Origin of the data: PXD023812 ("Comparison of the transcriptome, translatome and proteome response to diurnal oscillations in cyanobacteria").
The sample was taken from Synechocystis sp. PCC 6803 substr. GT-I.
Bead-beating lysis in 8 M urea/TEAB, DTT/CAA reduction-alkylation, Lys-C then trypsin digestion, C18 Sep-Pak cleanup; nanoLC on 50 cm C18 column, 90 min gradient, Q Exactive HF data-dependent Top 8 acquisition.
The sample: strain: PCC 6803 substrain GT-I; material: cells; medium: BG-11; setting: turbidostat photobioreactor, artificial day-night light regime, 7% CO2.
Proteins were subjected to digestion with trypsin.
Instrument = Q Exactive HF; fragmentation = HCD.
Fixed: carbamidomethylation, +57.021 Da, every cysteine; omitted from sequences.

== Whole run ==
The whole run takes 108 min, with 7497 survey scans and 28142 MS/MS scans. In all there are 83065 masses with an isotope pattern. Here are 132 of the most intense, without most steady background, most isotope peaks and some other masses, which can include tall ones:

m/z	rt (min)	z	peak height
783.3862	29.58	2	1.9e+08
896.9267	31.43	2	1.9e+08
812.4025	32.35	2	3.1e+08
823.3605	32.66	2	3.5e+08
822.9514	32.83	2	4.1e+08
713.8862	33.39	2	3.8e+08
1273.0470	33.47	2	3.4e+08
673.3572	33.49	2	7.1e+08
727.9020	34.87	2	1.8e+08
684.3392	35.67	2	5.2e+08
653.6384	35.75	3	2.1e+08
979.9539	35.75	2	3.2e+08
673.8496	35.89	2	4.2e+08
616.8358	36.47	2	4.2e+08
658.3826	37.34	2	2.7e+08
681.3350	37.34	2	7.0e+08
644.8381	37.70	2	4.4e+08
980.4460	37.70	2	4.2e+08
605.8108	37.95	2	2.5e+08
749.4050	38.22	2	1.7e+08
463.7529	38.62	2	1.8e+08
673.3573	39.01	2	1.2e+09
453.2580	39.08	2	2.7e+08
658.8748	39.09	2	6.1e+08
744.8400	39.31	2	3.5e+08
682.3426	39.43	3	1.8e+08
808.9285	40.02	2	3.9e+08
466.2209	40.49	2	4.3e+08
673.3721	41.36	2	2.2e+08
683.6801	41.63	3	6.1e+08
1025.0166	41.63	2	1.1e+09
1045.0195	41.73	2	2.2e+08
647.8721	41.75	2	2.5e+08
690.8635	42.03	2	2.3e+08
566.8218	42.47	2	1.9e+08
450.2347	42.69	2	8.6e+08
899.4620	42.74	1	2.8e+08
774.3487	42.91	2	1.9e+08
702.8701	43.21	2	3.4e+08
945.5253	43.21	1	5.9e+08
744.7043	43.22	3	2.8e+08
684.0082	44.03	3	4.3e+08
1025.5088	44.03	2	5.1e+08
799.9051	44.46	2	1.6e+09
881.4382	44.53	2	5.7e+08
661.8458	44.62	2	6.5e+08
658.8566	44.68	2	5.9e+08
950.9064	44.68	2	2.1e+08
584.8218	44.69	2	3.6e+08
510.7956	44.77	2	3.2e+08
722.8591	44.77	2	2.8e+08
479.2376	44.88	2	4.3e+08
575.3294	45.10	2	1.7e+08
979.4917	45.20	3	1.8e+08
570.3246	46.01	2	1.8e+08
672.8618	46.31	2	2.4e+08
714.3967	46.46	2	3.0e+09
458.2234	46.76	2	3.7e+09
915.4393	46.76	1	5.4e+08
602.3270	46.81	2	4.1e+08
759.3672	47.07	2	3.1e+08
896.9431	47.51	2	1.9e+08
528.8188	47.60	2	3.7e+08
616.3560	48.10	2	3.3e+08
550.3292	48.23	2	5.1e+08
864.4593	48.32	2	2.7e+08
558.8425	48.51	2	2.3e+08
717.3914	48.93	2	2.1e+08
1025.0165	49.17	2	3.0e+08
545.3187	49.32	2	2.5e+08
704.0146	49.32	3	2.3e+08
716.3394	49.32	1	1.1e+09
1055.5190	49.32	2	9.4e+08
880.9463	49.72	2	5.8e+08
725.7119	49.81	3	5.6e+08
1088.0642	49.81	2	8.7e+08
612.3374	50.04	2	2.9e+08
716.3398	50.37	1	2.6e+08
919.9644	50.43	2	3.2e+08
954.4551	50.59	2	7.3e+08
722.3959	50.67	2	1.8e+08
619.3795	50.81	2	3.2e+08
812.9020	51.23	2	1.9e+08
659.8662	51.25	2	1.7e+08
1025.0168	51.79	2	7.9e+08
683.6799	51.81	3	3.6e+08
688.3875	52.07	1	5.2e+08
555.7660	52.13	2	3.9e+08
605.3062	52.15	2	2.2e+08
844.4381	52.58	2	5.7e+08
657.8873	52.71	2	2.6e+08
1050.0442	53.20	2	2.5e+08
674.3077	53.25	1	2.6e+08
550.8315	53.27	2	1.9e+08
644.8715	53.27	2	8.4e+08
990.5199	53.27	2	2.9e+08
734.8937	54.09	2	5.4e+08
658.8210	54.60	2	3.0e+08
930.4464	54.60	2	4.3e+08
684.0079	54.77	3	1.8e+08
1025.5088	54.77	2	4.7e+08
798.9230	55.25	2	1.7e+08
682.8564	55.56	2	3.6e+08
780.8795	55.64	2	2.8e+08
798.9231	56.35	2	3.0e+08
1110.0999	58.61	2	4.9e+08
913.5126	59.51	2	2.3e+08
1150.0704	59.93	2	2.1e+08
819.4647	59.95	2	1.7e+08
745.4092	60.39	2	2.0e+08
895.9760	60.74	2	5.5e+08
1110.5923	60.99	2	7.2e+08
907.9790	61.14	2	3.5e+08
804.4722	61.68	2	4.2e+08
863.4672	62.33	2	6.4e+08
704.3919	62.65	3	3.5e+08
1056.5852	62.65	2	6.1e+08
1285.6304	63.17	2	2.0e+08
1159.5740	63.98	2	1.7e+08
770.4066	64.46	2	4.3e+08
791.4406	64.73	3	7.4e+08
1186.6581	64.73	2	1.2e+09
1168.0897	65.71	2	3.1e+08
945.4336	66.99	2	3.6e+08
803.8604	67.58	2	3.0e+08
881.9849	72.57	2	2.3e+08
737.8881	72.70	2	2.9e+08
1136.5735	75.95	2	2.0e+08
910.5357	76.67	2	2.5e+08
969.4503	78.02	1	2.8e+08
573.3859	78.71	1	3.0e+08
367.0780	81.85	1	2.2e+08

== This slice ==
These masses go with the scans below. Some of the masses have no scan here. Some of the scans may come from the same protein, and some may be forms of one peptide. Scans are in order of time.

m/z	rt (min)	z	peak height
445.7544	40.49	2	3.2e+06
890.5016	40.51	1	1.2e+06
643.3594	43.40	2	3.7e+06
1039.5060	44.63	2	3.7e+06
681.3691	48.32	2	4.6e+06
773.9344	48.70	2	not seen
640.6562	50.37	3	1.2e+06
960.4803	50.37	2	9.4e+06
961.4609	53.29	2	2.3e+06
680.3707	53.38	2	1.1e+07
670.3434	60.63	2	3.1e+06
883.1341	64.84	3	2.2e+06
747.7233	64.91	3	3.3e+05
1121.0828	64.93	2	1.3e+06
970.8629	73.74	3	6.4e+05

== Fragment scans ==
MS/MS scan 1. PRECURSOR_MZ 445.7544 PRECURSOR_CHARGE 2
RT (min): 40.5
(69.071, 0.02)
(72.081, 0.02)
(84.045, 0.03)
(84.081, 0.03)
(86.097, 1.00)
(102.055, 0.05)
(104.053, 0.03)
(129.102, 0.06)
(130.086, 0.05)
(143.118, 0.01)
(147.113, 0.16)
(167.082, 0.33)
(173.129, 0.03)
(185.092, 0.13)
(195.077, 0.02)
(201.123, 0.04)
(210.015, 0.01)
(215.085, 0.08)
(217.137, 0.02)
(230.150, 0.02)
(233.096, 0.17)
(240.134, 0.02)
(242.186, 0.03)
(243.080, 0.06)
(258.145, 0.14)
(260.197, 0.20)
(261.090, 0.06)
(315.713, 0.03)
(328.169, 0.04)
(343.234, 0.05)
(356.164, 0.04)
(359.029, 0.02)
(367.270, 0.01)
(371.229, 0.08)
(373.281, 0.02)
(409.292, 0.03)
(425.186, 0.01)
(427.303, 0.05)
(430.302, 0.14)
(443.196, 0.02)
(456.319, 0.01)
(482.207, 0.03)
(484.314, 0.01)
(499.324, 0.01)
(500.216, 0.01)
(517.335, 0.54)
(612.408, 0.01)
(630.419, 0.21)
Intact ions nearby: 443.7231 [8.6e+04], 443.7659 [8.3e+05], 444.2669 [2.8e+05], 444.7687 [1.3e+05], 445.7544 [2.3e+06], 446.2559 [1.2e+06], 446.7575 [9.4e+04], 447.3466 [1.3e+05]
Peptide matches:
* EMISGILK: 99%
From: CheY subfamily (slr1042, P73006)
Fragment matches: 84.045: immonium E-H2O; 84.081: immonium K-NH3; 86.097: immonium L/I; 102.055: a1; 104.053: immonium M; 129.102: y1-H2O; 130.086: y1-NH3; 147.113: y1; 173.129: IS-CO internal; 201.123: IS internal; 233.096: a2; 240.134: ISG-H2O internal; 242.186: y2-H2O; 243.080: b2-H2O; 258.145: ISG internal; 260.197: y2; 261.090: b2; 315.713: y6 2+; 356.164: b3-H2O; 371.229: ISGI internal; 373.281: y3; 430.302: y4; 443.196: b4-H2O; 499.324: y5-H2O; 500.216: b5-H2O; 517.335: y5; 612.408: y6-H2O; 630.419: y6

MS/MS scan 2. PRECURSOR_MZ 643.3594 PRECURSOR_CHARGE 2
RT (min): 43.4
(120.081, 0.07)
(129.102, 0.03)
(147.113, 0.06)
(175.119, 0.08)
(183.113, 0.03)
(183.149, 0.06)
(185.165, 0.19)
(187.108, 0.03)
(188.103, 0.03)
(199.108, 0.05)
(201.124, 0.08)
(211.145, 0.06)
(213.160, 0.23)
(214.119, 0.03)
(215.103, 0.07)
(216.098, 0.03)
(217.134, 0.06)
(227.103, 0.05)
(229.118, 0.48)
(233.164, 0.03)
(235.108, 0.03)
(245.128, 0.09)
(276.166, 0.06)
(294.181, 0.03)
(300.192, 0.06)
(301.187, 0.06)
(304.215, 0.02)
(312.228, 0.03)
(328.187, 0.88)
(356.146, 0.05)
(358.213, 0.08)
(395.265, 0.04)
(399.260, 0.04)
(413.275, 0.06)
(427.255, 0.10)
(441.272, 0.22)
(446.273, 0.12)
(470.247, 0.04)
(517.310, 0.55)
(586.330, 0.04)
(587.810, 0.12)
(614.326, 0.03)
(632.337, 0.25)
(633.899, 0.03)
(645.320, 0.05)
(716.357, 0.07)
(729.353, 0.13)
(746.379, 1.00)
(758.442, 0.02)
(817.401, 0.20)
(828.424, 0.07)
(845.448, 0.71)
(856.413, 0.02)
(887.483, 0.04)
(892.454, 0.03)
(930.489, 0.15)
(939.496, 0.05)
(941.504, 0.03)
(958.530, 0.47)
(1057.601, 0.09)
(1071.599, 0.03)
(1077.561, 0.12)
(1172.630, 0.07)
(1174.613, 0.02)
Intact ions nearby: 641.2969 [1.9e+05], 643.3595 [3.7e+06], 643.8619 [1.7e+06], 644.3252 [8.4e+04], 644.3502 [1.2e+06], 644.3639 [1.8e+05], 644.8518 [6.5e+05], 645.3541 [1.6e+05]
Peptide matches:
* [Acetyl]-ATIAEINDKLR: 95%
From: Slr0689 protein (slr0689, P72961)
Fragment matches: 175.119: y1; 187.108: a2; 215.103: b2; 300.192: a3; 328.187: b3; 427.255: IAEI internal; 758.442: y6; 887.483: y7; 941.504: y8-NH3; 958.530: y8; 1071.599: y9

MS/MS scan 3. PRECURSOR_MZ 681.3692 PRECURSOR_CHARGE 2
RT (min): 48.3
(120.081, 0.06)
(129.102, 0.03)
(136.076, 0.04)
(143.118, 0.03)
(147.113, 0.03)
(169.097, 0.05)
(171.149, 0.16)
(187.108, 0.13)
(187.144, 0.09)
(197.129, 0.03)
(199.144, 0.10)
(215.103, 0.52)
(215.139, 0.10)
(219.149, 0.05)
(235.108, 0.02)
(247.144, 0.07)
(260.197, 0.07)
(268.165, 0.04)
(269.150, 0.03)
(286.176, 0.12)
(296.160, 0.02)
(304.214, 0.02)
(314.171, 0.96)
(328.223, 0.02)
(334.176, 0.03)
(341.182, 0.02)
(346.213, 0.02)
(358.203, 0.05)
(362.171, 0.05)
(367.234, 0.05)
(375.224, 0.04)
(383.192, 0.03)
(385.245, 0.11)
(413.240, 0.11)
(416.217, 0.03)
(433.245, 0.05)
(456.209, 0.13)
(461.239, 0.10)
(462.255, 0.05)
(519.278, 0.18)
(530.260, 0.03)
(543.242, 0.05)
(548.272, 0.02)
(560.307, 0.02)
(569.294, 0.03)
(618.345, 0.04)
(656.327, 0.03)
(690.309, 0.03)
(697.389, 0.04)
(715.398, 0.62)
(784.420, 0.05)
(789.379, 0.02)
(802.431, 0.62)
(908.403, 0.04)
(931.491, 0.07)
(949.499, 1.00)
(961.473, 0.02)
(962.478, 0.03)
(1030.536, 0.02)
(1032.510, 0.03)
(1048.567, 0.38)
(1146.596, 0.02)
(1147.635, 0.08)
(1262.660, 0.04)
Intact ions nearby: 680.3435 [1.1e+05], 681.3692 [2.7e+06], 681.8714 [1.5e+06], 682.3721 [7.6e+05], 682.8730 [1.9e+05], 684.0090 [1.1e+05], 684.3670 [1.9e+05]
Peptide matches:
* VDVVFSPVGSDLK: 99%
From: Hydrogenase small subunit (hoxY, P74021)
Fragment matches: 120.081: immonium F; 129.102: y1-H2O; 147.113: y1; 171.149: VV-CO internal; 187.108: a2; 197.129: PV internal; 199.144: VV internal; 215.103: b2; 219.149: VF-CO internal; 235.108: FS internal; 247.144: VF internal; 260.197: y2; 286.176: a3; 296.160: b3-H2O; 314.171: b3; 334.176: VFS internal; 341.182: SPVG internal; 346.213: VVF internal; 358.203: y7 2+; 375.224: y3; 385.245: a4; 413.240: b4; 433.245: VVFS internal; 456.209: PVGSD internal; 461.239: DVVF internal; 462.255: y4; 519.278: y5; 560.307: b5; 569.294: PVGSDL internal; 618.345: y6; 697.389: y7-H2O; 715.398: y7; 784.420: y8-H2O; 802.431: y8; 931.491: y9-H2O; 949.499: y9; 1048.567: y10; 1147.635: y11; 1262.660: y12

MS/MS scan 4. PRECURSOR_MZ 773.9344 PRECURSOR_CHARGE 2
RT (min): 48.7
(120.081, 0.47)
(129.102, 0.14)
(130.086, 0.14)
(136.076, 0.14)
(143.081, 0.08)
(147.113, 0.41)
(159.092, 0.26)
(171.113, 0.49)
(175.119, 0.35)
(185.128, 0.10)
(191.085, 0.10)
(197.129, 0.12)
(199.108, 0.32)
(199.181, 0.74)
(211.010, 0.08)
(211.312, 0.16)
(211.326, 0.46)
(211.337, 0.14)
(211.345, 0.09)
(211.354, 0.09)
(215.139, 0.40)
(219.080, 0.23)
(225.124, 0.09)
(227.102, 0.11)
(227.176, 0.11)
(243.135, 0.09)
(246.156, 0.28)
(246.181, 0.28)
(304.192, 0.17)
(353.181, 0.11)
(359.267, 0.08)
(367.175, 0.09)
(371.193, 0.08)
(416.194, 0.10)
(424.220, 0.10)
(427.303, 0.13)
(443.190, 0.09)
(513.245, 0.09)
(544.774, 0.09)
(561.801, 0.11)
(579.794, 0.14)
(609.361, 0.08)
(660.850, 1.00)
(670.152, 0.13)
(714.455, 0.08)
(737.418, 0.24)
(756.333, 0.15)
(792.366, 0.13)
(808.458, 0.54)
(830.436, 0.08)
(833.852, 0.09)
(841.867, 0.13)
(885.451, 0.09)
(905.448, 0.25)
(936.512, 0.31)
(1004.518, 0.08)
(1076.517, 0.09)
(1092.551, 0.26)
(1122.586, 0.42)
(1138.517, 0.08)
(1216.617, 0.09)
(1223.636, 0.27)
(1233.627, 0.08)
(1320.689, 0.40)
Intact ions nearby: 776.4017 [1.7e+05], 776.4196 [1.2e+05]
Peptide matches:
* LIPTWQAQSYIVK: 99%
From: Sll8004 protein (sll8004, Q6ZE88)
Fragment matches: 129.102: y1-H2O; 130.086: y1-NH3; 136.076: immonium Y; 147.113: y1; 159.092: immonium W; 171.113: PT-CO internal; 199.108: PT internal; 199.181: a2; 227.176: b2; 246.181: y2; 359.267: y3; 416.194: TWQ internal; 513.245: PTWQ internal; 561.801: y9 2+; 609.361: y5; 660.850: y11 2+; 737.418: y6; 808.458: y7; 936.512: y8; 1122.586: y9; 1223.636: y10; 1320.689: y11

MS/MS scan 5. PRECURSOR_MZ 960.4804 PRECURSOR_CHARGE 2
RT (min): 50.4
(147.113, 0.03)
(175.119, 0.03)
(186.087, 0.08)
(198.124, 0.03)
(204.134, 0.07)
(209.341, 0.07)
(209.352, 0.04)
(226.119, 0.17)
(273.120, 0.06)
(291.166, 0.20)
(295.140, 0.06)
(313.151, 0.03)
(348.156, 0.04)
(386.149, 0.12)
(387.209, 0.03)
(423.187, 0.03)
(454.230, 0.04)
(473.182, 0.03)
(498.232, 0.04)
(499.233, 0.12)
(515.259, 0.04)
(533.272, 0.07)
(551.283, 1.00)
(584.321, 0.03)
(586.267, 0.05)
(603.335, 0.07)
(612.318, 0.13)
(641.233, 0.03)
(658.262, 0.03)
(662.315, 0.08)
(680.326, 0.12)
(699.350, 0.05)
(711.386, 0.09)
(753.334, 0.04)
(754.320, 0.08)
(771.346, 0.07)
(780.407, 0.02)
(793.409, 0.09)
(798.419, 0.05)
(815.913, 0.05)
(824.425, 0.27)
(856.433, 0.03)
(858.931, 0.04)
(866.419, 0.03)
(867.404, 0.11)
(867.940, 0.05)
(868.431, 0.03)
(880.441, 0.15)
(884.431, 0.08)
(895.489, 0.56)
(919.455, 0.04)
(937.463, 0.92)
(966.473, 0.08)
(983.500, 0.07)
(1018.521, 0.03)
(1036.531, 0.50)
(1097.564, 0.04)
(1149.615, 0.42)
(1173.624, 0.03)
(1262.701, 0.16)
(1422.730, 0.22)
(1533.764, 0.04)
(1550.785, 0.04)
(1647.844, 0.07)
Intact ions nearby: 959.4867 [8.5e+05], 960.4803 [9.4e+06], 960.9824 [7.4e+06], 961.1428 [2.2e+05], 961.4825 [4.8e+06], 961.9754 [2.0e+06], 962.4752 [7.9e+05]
Peptide matches:
* ANSPQCLLVGSLEPYSGK: 99%
From: Uncharacterized protein slr0039 (slr0039, Q55458)
Fragment matches: 147.113: y1; 186.087: b2; 198.124: PQ-CO internal; 204.134: y2; 226.119: PQ internal; 273.120: b3; 291.166: y3; 295.140: SPQ-H2O internal; 313.151: SPQ internal; 348.156: PYS internal; 386.149: PQC internal; 387.209: CLL internal; 454.230: y4; 473.182: SPQC internal; 498.232: b5; 499.233: PQCL internal; 533.272: y5-H2O; 551.283: y5; 612.318: PQCLL internal; 641.233: b6-NH3; 658.262: b6; 662.315: y6-H2O; 680.326: y6; 711.386: PQCLLV internal; 753.334: b7-H2O; 754.320: b7-NH3; 771.346: b7; 793.409: y7; 815.913: y15-NH3 2+; 824.425: y15 2+; 856.433: a8; 858.931: y16-H2O 2+; 866.419: b8-H2O; 867.404: b8-NH3; 867.940: y16 2+; 880.441: y8; 884.431: b8; 919.455: y9-H2O; 937.463: y9; 966.473: b9-NH3; 983.500: b9; 1018.521: y10-H2O; 1036.531: y10; 1149.615: y11; 1262.701: y12; 1422.730: y13; 1533.764: y14-NH3; 1550.785: y14; 1647.844: y15

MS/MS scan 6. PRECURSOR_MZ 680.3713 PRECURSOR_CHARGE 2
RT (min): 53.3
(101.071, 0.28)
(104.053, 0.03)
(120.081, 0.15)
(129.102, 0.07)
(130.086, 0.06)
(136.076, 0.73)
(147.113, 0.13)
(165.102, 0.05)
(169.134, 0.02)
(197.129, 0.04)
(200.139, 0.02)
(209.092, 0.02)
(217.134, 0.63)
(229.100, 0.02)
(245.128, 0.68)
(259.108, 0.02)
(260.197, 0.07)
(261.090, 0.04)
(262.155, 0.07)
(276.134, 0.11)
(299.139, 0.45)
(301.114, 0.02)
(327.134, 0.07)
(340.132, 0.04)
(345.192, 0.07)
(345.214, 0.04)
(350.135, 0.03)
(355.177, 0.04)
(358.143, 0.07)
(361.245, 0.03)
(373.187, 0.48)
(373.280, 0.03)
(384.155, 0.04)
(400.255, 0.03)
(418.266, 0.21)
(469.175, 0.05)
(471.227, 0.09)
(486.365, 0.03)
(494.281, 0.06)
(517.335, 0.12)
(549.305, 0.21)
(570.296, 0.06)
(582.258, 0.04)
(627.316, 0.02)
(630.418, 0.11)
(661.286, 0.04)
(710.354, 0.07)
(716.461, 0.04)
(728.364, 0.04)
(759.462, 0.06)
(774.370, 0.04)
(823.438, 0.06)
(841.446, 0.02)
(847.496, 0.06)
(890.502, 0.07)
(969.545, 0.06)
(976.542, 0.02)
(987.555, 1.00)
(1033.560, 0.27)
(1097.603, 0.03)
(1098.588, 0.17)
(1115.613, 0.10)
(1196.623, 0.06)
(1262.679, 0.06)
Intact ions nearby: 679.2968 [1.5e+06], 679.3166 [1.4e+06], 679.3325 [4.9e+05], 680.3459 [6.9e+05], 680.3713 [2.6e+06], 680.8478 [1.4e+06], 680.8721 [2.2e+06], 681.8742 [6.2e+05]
Peptide matches:
* PFQPMELVGTIK: 99%
From: CheY subfamily (slr1042, P73006)
Fragment matches: 101.071: immonium Q; 104.053: immonium M; 120.081: immonium F; 129.102: y1-H2O; 130.086: y1-NH3; 147.113: y1; 217.134: a2; 229.100: PM internal; 245.128: b2; 260.197: y2; 261.090: ME internal; 276.134: FQ internal; 340.132: PME-H2O internal; 345.192: a3; 355.177: b3-H2O; 358.143: PME internal; 361.245: y3; 373.187: b3; 400.255: y4-H2O; 418.266: y4; 471.227: PMEL internal; 494.281: y9 2+; 517.335: y5; 549.305: y10-H2O 2+; 570.296: PMELV internal; 627.316: PMELVG internal; 630.418: y6; 759.462: y7; 890.502: y8; 969.545: y9-H2O; 987.555: y9; 1097.603: y10-H2O; 1098.588: y10-NH3; 1115.613: y10; 1262.679: y11

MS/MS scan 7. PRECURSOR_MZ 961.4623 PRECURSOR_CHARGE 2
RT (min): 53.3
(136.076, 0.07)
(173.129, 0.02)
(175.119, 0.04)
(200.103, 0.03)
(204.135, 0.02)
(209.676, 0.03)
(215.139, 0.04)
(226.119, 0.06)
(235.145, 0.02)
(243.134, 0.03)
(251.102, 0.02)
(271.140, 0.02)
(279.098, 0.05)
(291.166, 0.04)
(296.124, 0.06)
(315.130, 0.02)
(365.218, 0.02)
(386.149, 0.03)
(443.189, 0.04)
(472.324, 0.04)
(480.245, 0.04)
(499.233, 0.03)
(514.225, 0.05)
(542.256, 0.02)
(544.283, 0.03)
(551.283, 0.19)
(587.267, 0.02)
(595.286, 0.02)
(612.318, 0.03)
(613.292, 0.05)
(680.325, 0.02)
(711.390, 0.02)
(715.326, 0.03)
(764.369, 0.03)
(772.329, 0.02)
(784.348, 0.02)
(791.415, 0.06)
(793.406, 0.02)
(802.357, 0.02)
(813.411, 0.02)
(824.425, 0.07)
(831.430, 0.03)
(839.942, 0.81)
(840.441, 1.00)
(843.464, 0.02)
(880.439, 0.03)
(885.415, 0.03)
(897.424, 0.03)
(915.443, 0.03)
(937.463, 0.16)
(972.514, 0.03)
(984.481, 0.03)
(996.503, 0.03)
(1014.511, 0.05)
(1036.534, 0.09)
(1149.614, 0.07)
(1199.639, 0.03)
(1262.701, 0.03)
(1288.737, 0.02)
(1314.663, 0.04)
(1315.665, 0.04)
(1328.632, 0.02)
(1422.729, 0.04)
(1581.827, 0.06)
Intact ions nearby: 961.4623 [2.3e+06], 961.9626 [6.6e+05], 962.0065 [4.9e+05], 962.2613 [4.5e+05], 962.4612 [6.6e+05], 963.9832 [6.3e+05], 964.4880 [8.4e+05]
Peptide matches:
* AN[Deamidated]SPQCLLVGSLEPYSGK selected as M+1: 90%
From: Uncharacterized protein slr0039 (slr0039, Q55458)
Fragment matches: 136.076: immonium Y; 204.135: y2; 291.166: y3; 386.149: PQC internal; 499.233: PQCL internal; 551.283: y5; 612.318: PQCLL internal; 680.325: y6; 711.390: PQCLLV internal; 772.329: b7; 793.406: y7; 824.425: y15 2+; 880.439: y8; 885.415: b8; 937.463: y9; 984.481: b9; 1036.534: y10; 1149.614: y11; 1262.701: y12; 1422.729: y13

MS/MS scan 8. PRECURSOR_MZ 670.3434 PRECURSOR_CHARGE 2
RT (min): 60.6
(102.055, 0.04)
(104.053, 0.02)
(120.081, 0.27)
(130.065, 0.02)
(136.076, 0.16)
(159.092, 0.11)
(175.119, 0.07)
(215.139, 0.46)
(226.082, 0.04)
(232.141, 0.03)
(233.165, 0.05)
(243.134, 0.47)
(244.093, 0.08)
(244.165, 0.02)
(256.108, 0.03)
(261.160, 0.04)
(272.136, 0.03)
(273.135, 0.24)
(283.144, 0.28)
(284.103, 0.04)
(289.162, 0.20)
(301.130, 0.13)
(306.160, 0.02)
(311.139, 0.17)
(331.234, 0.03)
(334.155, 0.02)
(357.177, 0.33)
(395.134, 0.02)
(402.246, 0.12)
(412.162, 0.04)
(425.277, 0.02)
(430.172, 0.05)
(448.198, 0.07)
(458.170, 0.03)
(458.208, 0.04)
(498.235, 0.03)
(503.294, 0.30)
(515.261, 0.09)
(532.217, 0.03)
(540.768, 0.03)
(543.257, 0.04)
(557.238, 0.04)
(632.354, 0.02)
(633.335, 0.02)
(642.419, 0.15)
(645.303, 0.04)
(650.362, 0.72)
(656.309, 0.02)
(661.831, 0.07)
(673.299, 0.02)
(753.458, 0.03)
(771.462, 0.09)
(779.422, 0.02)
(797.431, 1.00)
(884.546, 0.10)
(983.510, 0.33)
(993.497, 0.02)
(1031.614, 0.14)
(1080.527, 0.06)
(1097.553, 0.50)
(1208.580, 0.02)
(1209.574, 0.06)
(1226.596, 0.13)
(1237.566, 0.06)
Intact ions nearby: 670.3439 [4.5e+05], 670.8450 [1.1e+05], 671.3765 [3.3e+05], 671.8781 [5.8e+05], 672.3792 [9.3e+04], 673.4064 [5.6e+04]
Peptide matches:
* IENWFFTLGGR: 99%
From: Slr0731 protein (slr0731, P72675)
Fragment matches: 102.055: immonium E; 120.081: immonium F; 159.092: immonium W; 175.119: y1; 215.139: a2; 226.082: EN-H2O internal; 232.141: y2; 243.134: b2; 244.093: EN internal; 272.136: y3-NH3; 273.135: NW-CO internal; 289.162: y3; 301.130: NW internal; 306.160: WF-CO internal; 334.155: WF internal; 357.177: b3; 402.246: y4; 412.162: ENW-H2O internal; 430.172: ENW internal; 448.198: NWF internal; 503.294: y5; 515.261: a4; 540.768: y9-NH3 2+; 543.257: b4; 632.354: y6-H2O; 633.335: y6-NH3; 650.362: y6; 661.831: parent-NH3 2+; 673.299: b5-NH3; 779.422: y7-H2O; 797.431: y7; 983.510: y8; 1080.527: y9-NH3; 1097.553: y9; 1208.580: y10-H2O; 1209.574: y10-NH3; 1226.596: y10

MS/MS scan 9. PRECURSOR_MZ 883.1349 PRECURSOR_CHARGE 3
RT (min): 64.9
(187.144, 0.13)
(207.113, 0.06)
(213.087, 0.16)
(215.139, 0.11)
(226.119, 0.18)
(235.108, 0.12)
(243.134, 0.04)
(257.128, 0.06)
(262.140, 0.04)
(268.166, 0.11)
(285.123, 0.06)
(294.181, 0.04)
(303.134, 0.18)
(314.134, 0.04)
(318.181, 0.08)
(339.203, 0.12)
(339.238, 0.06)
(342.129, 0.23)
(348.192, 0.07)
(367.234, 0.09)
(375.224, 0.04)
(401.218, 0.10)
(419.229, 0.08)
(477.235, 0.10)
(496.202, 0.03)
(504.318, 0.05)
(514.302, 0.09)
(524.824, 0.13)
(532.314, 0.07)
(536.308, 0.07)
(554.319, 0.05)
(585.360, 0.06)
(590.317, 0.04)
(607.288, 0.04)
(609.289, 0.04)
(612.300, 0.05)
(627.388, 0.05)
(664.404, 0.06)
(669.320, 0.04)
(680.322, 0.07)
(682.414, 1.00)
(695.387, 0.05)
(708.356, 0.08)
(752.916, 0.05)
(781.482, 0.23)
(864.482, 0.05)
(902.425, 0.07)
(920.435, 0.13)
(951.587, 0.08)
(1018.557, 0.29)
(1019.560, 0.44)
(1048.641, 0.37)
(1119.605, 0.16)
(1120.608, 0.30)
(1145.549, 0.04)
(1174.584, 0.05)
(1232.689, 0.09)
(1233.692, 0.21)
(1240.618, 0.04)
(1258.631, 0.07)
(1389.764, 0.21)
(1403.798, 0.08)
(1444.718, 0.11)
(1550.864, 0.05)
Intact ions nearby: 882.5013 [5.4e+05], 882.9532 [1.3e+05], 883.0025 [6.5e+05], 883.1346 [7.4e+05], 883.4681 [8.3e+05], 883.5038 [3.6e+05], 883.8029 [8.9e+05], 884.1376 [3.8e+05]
Peptide matches:
* AYIELGDGTPQLPDEPGIVPPLLDK: 99%
From: Hydrogenase small subunit (hoxY, P74021)
Fragment matches: 207.113: a2; 213.087: PD internal; 215.139: IE-CO internal; 226.119: PQ internal; 235.108: b2; 243.134: IE internal; 262.140: y2; 268.166: PGI internal; 294.181: VPP internal; 339.203: PQL internal; 342.129: PDE internal; 348.192: b3; 367.234: PGIV internal; 375.224: y3; 477.235: b4; 496.202: PDEPG internal; 524.824: y10 2+; 536.308: PPLLD internal; 585.360: y5; 590.317: b5; 609.289: PDEPGI internal; 664.404: y6-H2O; 680.322: PQLPDE internal; 682.414: y6; 695.387: y13 2+; 781.482: y7; 864.482: y16 2+; 902.425: b9-H2O; 920.435: b9; 951.587: y9; 1048.641: y10; 1145.549: b11; 1240.618: b12-H2O; 1258.631: b12; 1389.764: y13

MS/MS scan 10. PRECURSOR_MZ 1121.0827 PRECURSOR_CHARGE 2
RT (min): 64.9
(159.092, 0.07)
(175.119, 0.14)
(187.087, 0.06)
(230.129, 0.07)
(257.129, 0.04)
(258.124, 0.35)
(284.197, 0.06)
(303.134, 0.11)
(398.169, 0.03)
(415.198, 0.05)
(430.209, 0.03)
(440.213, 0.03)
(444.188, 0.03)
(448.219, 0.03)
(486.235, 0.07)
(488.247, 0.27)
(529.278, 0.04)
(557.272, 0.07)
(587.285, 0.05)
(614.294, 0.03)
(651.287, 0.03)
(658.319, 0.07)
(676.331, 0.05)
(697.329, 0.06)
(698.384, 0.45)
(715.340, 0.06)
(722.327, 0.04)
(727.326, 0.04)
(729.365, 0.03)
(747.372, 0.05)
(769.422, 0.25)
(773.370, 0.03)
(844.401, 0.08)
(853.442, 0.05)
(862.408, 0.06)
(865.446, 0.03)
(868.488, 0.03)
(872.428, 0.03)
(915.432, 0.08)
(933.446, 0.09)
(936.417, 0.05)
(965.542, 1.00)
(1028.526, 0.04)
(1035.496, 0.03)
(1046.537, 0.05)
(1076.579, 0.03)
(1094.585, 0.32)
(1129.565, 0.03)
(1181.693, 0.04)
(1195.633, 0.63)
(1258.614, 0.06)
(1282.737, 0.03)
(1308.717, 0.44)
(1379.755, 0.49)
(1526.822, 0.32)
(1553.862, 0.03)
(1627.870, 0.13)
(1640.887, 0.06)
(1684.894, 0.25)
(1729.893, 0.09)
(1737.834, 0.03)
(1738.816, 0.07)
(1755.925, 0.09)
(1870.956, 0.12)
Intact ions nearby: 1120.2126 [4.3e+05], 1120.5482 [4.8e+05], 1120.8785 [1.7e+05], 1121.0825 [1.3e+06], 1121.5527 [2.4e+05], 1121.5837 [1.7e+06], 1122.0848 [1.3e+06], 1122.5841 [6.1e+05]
Peptide matches:
* AWLDAGTFALTEPVAPLPTDR: 99%
From: Slr0689 protein (slr0689, P72961)
Fragment matches: 159.092: immonium W; 175.119: y1; 230.129: a2; 258.124: b2; 415.198: WLD internal; 486.235: b4; 488.247: y4; 529.278: a5; 557.272: b5; 614.294: b6; 697.329: b7-H2O; 698.384: y6; 715.340: b7; 769.422: y7; 844.401: b8-H2O; 862.408: b8; 868.488: y8; 915.432: b9-H2O; 933.446: b9; 965.542: y9; 1028.526: b10-H2O; 1046.537: b10; 1076.579: y10-H2O; 1094.585: y10; 1129.565: b11-H2O; 1195.633: y11; 1258.614: b12-H2O; 1308.717: y12; 1379.755: y13; 1526.822: y14; 1627.870: y15; 1684.894: y16; 1755.925: y17; 1870.956: y18

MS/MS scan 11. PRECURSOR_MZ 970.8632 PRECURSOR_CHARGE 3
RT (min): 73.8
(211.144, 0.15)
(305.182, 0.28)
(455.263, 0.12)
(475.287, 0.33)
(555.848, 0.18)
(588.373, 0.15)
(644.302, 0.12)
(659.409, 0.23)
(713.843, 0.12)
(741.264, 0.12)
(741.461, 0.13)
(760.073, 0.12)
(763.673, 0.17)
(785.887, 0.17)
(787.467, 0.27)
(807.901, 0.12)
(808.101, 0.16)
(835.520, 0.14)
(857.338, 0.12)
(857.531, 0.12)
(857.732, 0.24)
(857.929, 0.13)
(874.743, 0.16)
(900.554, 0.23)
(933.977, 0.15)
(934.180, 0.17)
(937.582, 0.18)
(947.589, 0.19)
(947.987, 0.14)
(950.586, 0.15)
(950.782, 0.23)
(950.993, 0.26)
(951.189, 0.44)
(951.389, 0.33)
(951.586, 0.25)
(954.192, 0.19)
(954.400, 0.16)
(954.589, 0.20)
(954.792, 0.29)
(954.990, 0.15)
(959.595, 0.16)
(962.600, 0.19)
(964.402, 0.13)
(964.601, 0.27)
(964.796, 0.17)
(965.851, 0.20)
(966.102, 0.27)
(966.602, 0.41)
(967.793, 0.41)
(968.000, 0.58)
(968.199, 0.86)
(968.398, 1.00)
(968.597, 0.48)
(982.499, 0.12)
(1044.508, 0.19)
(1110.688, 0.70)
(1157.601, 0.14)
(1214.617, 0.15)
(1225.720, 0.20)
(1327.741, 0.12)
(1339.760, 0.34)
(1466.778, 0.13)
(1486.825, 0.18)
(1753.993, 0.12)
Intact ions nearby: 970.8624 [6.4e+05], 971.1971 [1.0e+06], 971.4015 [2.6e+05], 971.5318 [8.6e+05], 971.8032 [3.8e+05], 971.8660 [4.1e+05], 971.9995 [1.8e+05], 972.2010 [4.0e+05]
Peptide matches:
* LGNAVYSNPGAIGPLFNDPLLQAIGIGTK: 99%
From: Slr0689 protein (slr0689, P72961)
Fragment matches: 305.182: y3; 455.263: b5; 475.287: y5; 555.848: y11 2+; 588.373: y6; 659.409: y7; 787.467: y8; 900.554: y9; 1044.508: b11; 1110.688: y11; 1157.601: b12; 1214.617: b13; 1225.720: y12; 1339.760: y13; 1486.825: y14; 1753.993: y17

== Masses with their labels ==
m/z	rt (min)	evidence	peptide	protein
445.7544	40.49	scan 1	EMISGILK	CheY subfamily (P73006)
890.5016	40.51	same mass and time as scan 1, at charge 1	EMISGILK	CheY subfamily (P73006)
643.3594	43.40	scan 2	[Acetyl]-ATIAEINDKLR	Slr0689 protein (P72961)
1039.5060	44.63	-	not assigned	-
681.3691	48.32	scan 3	VDVVFSPVGSDLK	hoxY
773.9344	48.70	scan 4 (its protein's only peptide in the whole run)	LIPTWQAQSYIVK	Sll8004 protein (Q6ZE88) (rests on one peptide)
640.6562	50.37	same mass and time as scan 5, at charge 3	ANSPQCLLVGSLEPYSGK	slr0039
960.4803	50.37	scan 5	ANSPQCLLVGSLEPYSGK	slr0039
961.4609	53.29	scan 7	AN[Deamidated]SPQCLLVGSLEPYSGK selected as M+1	slr0039
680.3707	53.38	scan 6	PFQPMELVGTIK	CheY subfamily (P73006)
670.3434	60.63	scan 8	IENWFFTLGGR	Slr0731 protein (P72675)
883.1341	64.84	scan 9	AYIELGDGTPQLPDEPGIVPPLLDK	hoxY
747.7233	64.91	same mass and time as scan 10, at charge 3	AWLDAGTFALTEPVAPLPTDR	Slr0689 protein (P72961)
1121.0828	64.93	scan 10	AWLDAGTFALTEPVAPLPTDR	Slr0689 protein (P72961)
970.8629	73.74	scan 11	LGNAVYSNPGAIGPLFNDPLLQAIGIGTK	Slr0689 protein (P72961)

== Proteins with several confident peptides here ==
- Scans 1 and 6: 2 peptides of CheY subfamily (slr1042, P73006). These scans cover residues 41-48 and 131-142 of its 147 residues.
- Scans 2, 10 and 11: 3 peptides of Slr0689 protein (slr0689, P72961). These scans cover residues 2-12, 192-220 and 365-385 of its 398 residues.
- Scans 3 and 9: 2 peptides of Hydrogenase small subunit (hoxY, P74021). These scans cover residues 35-47 and 110-134 of its 182 residues.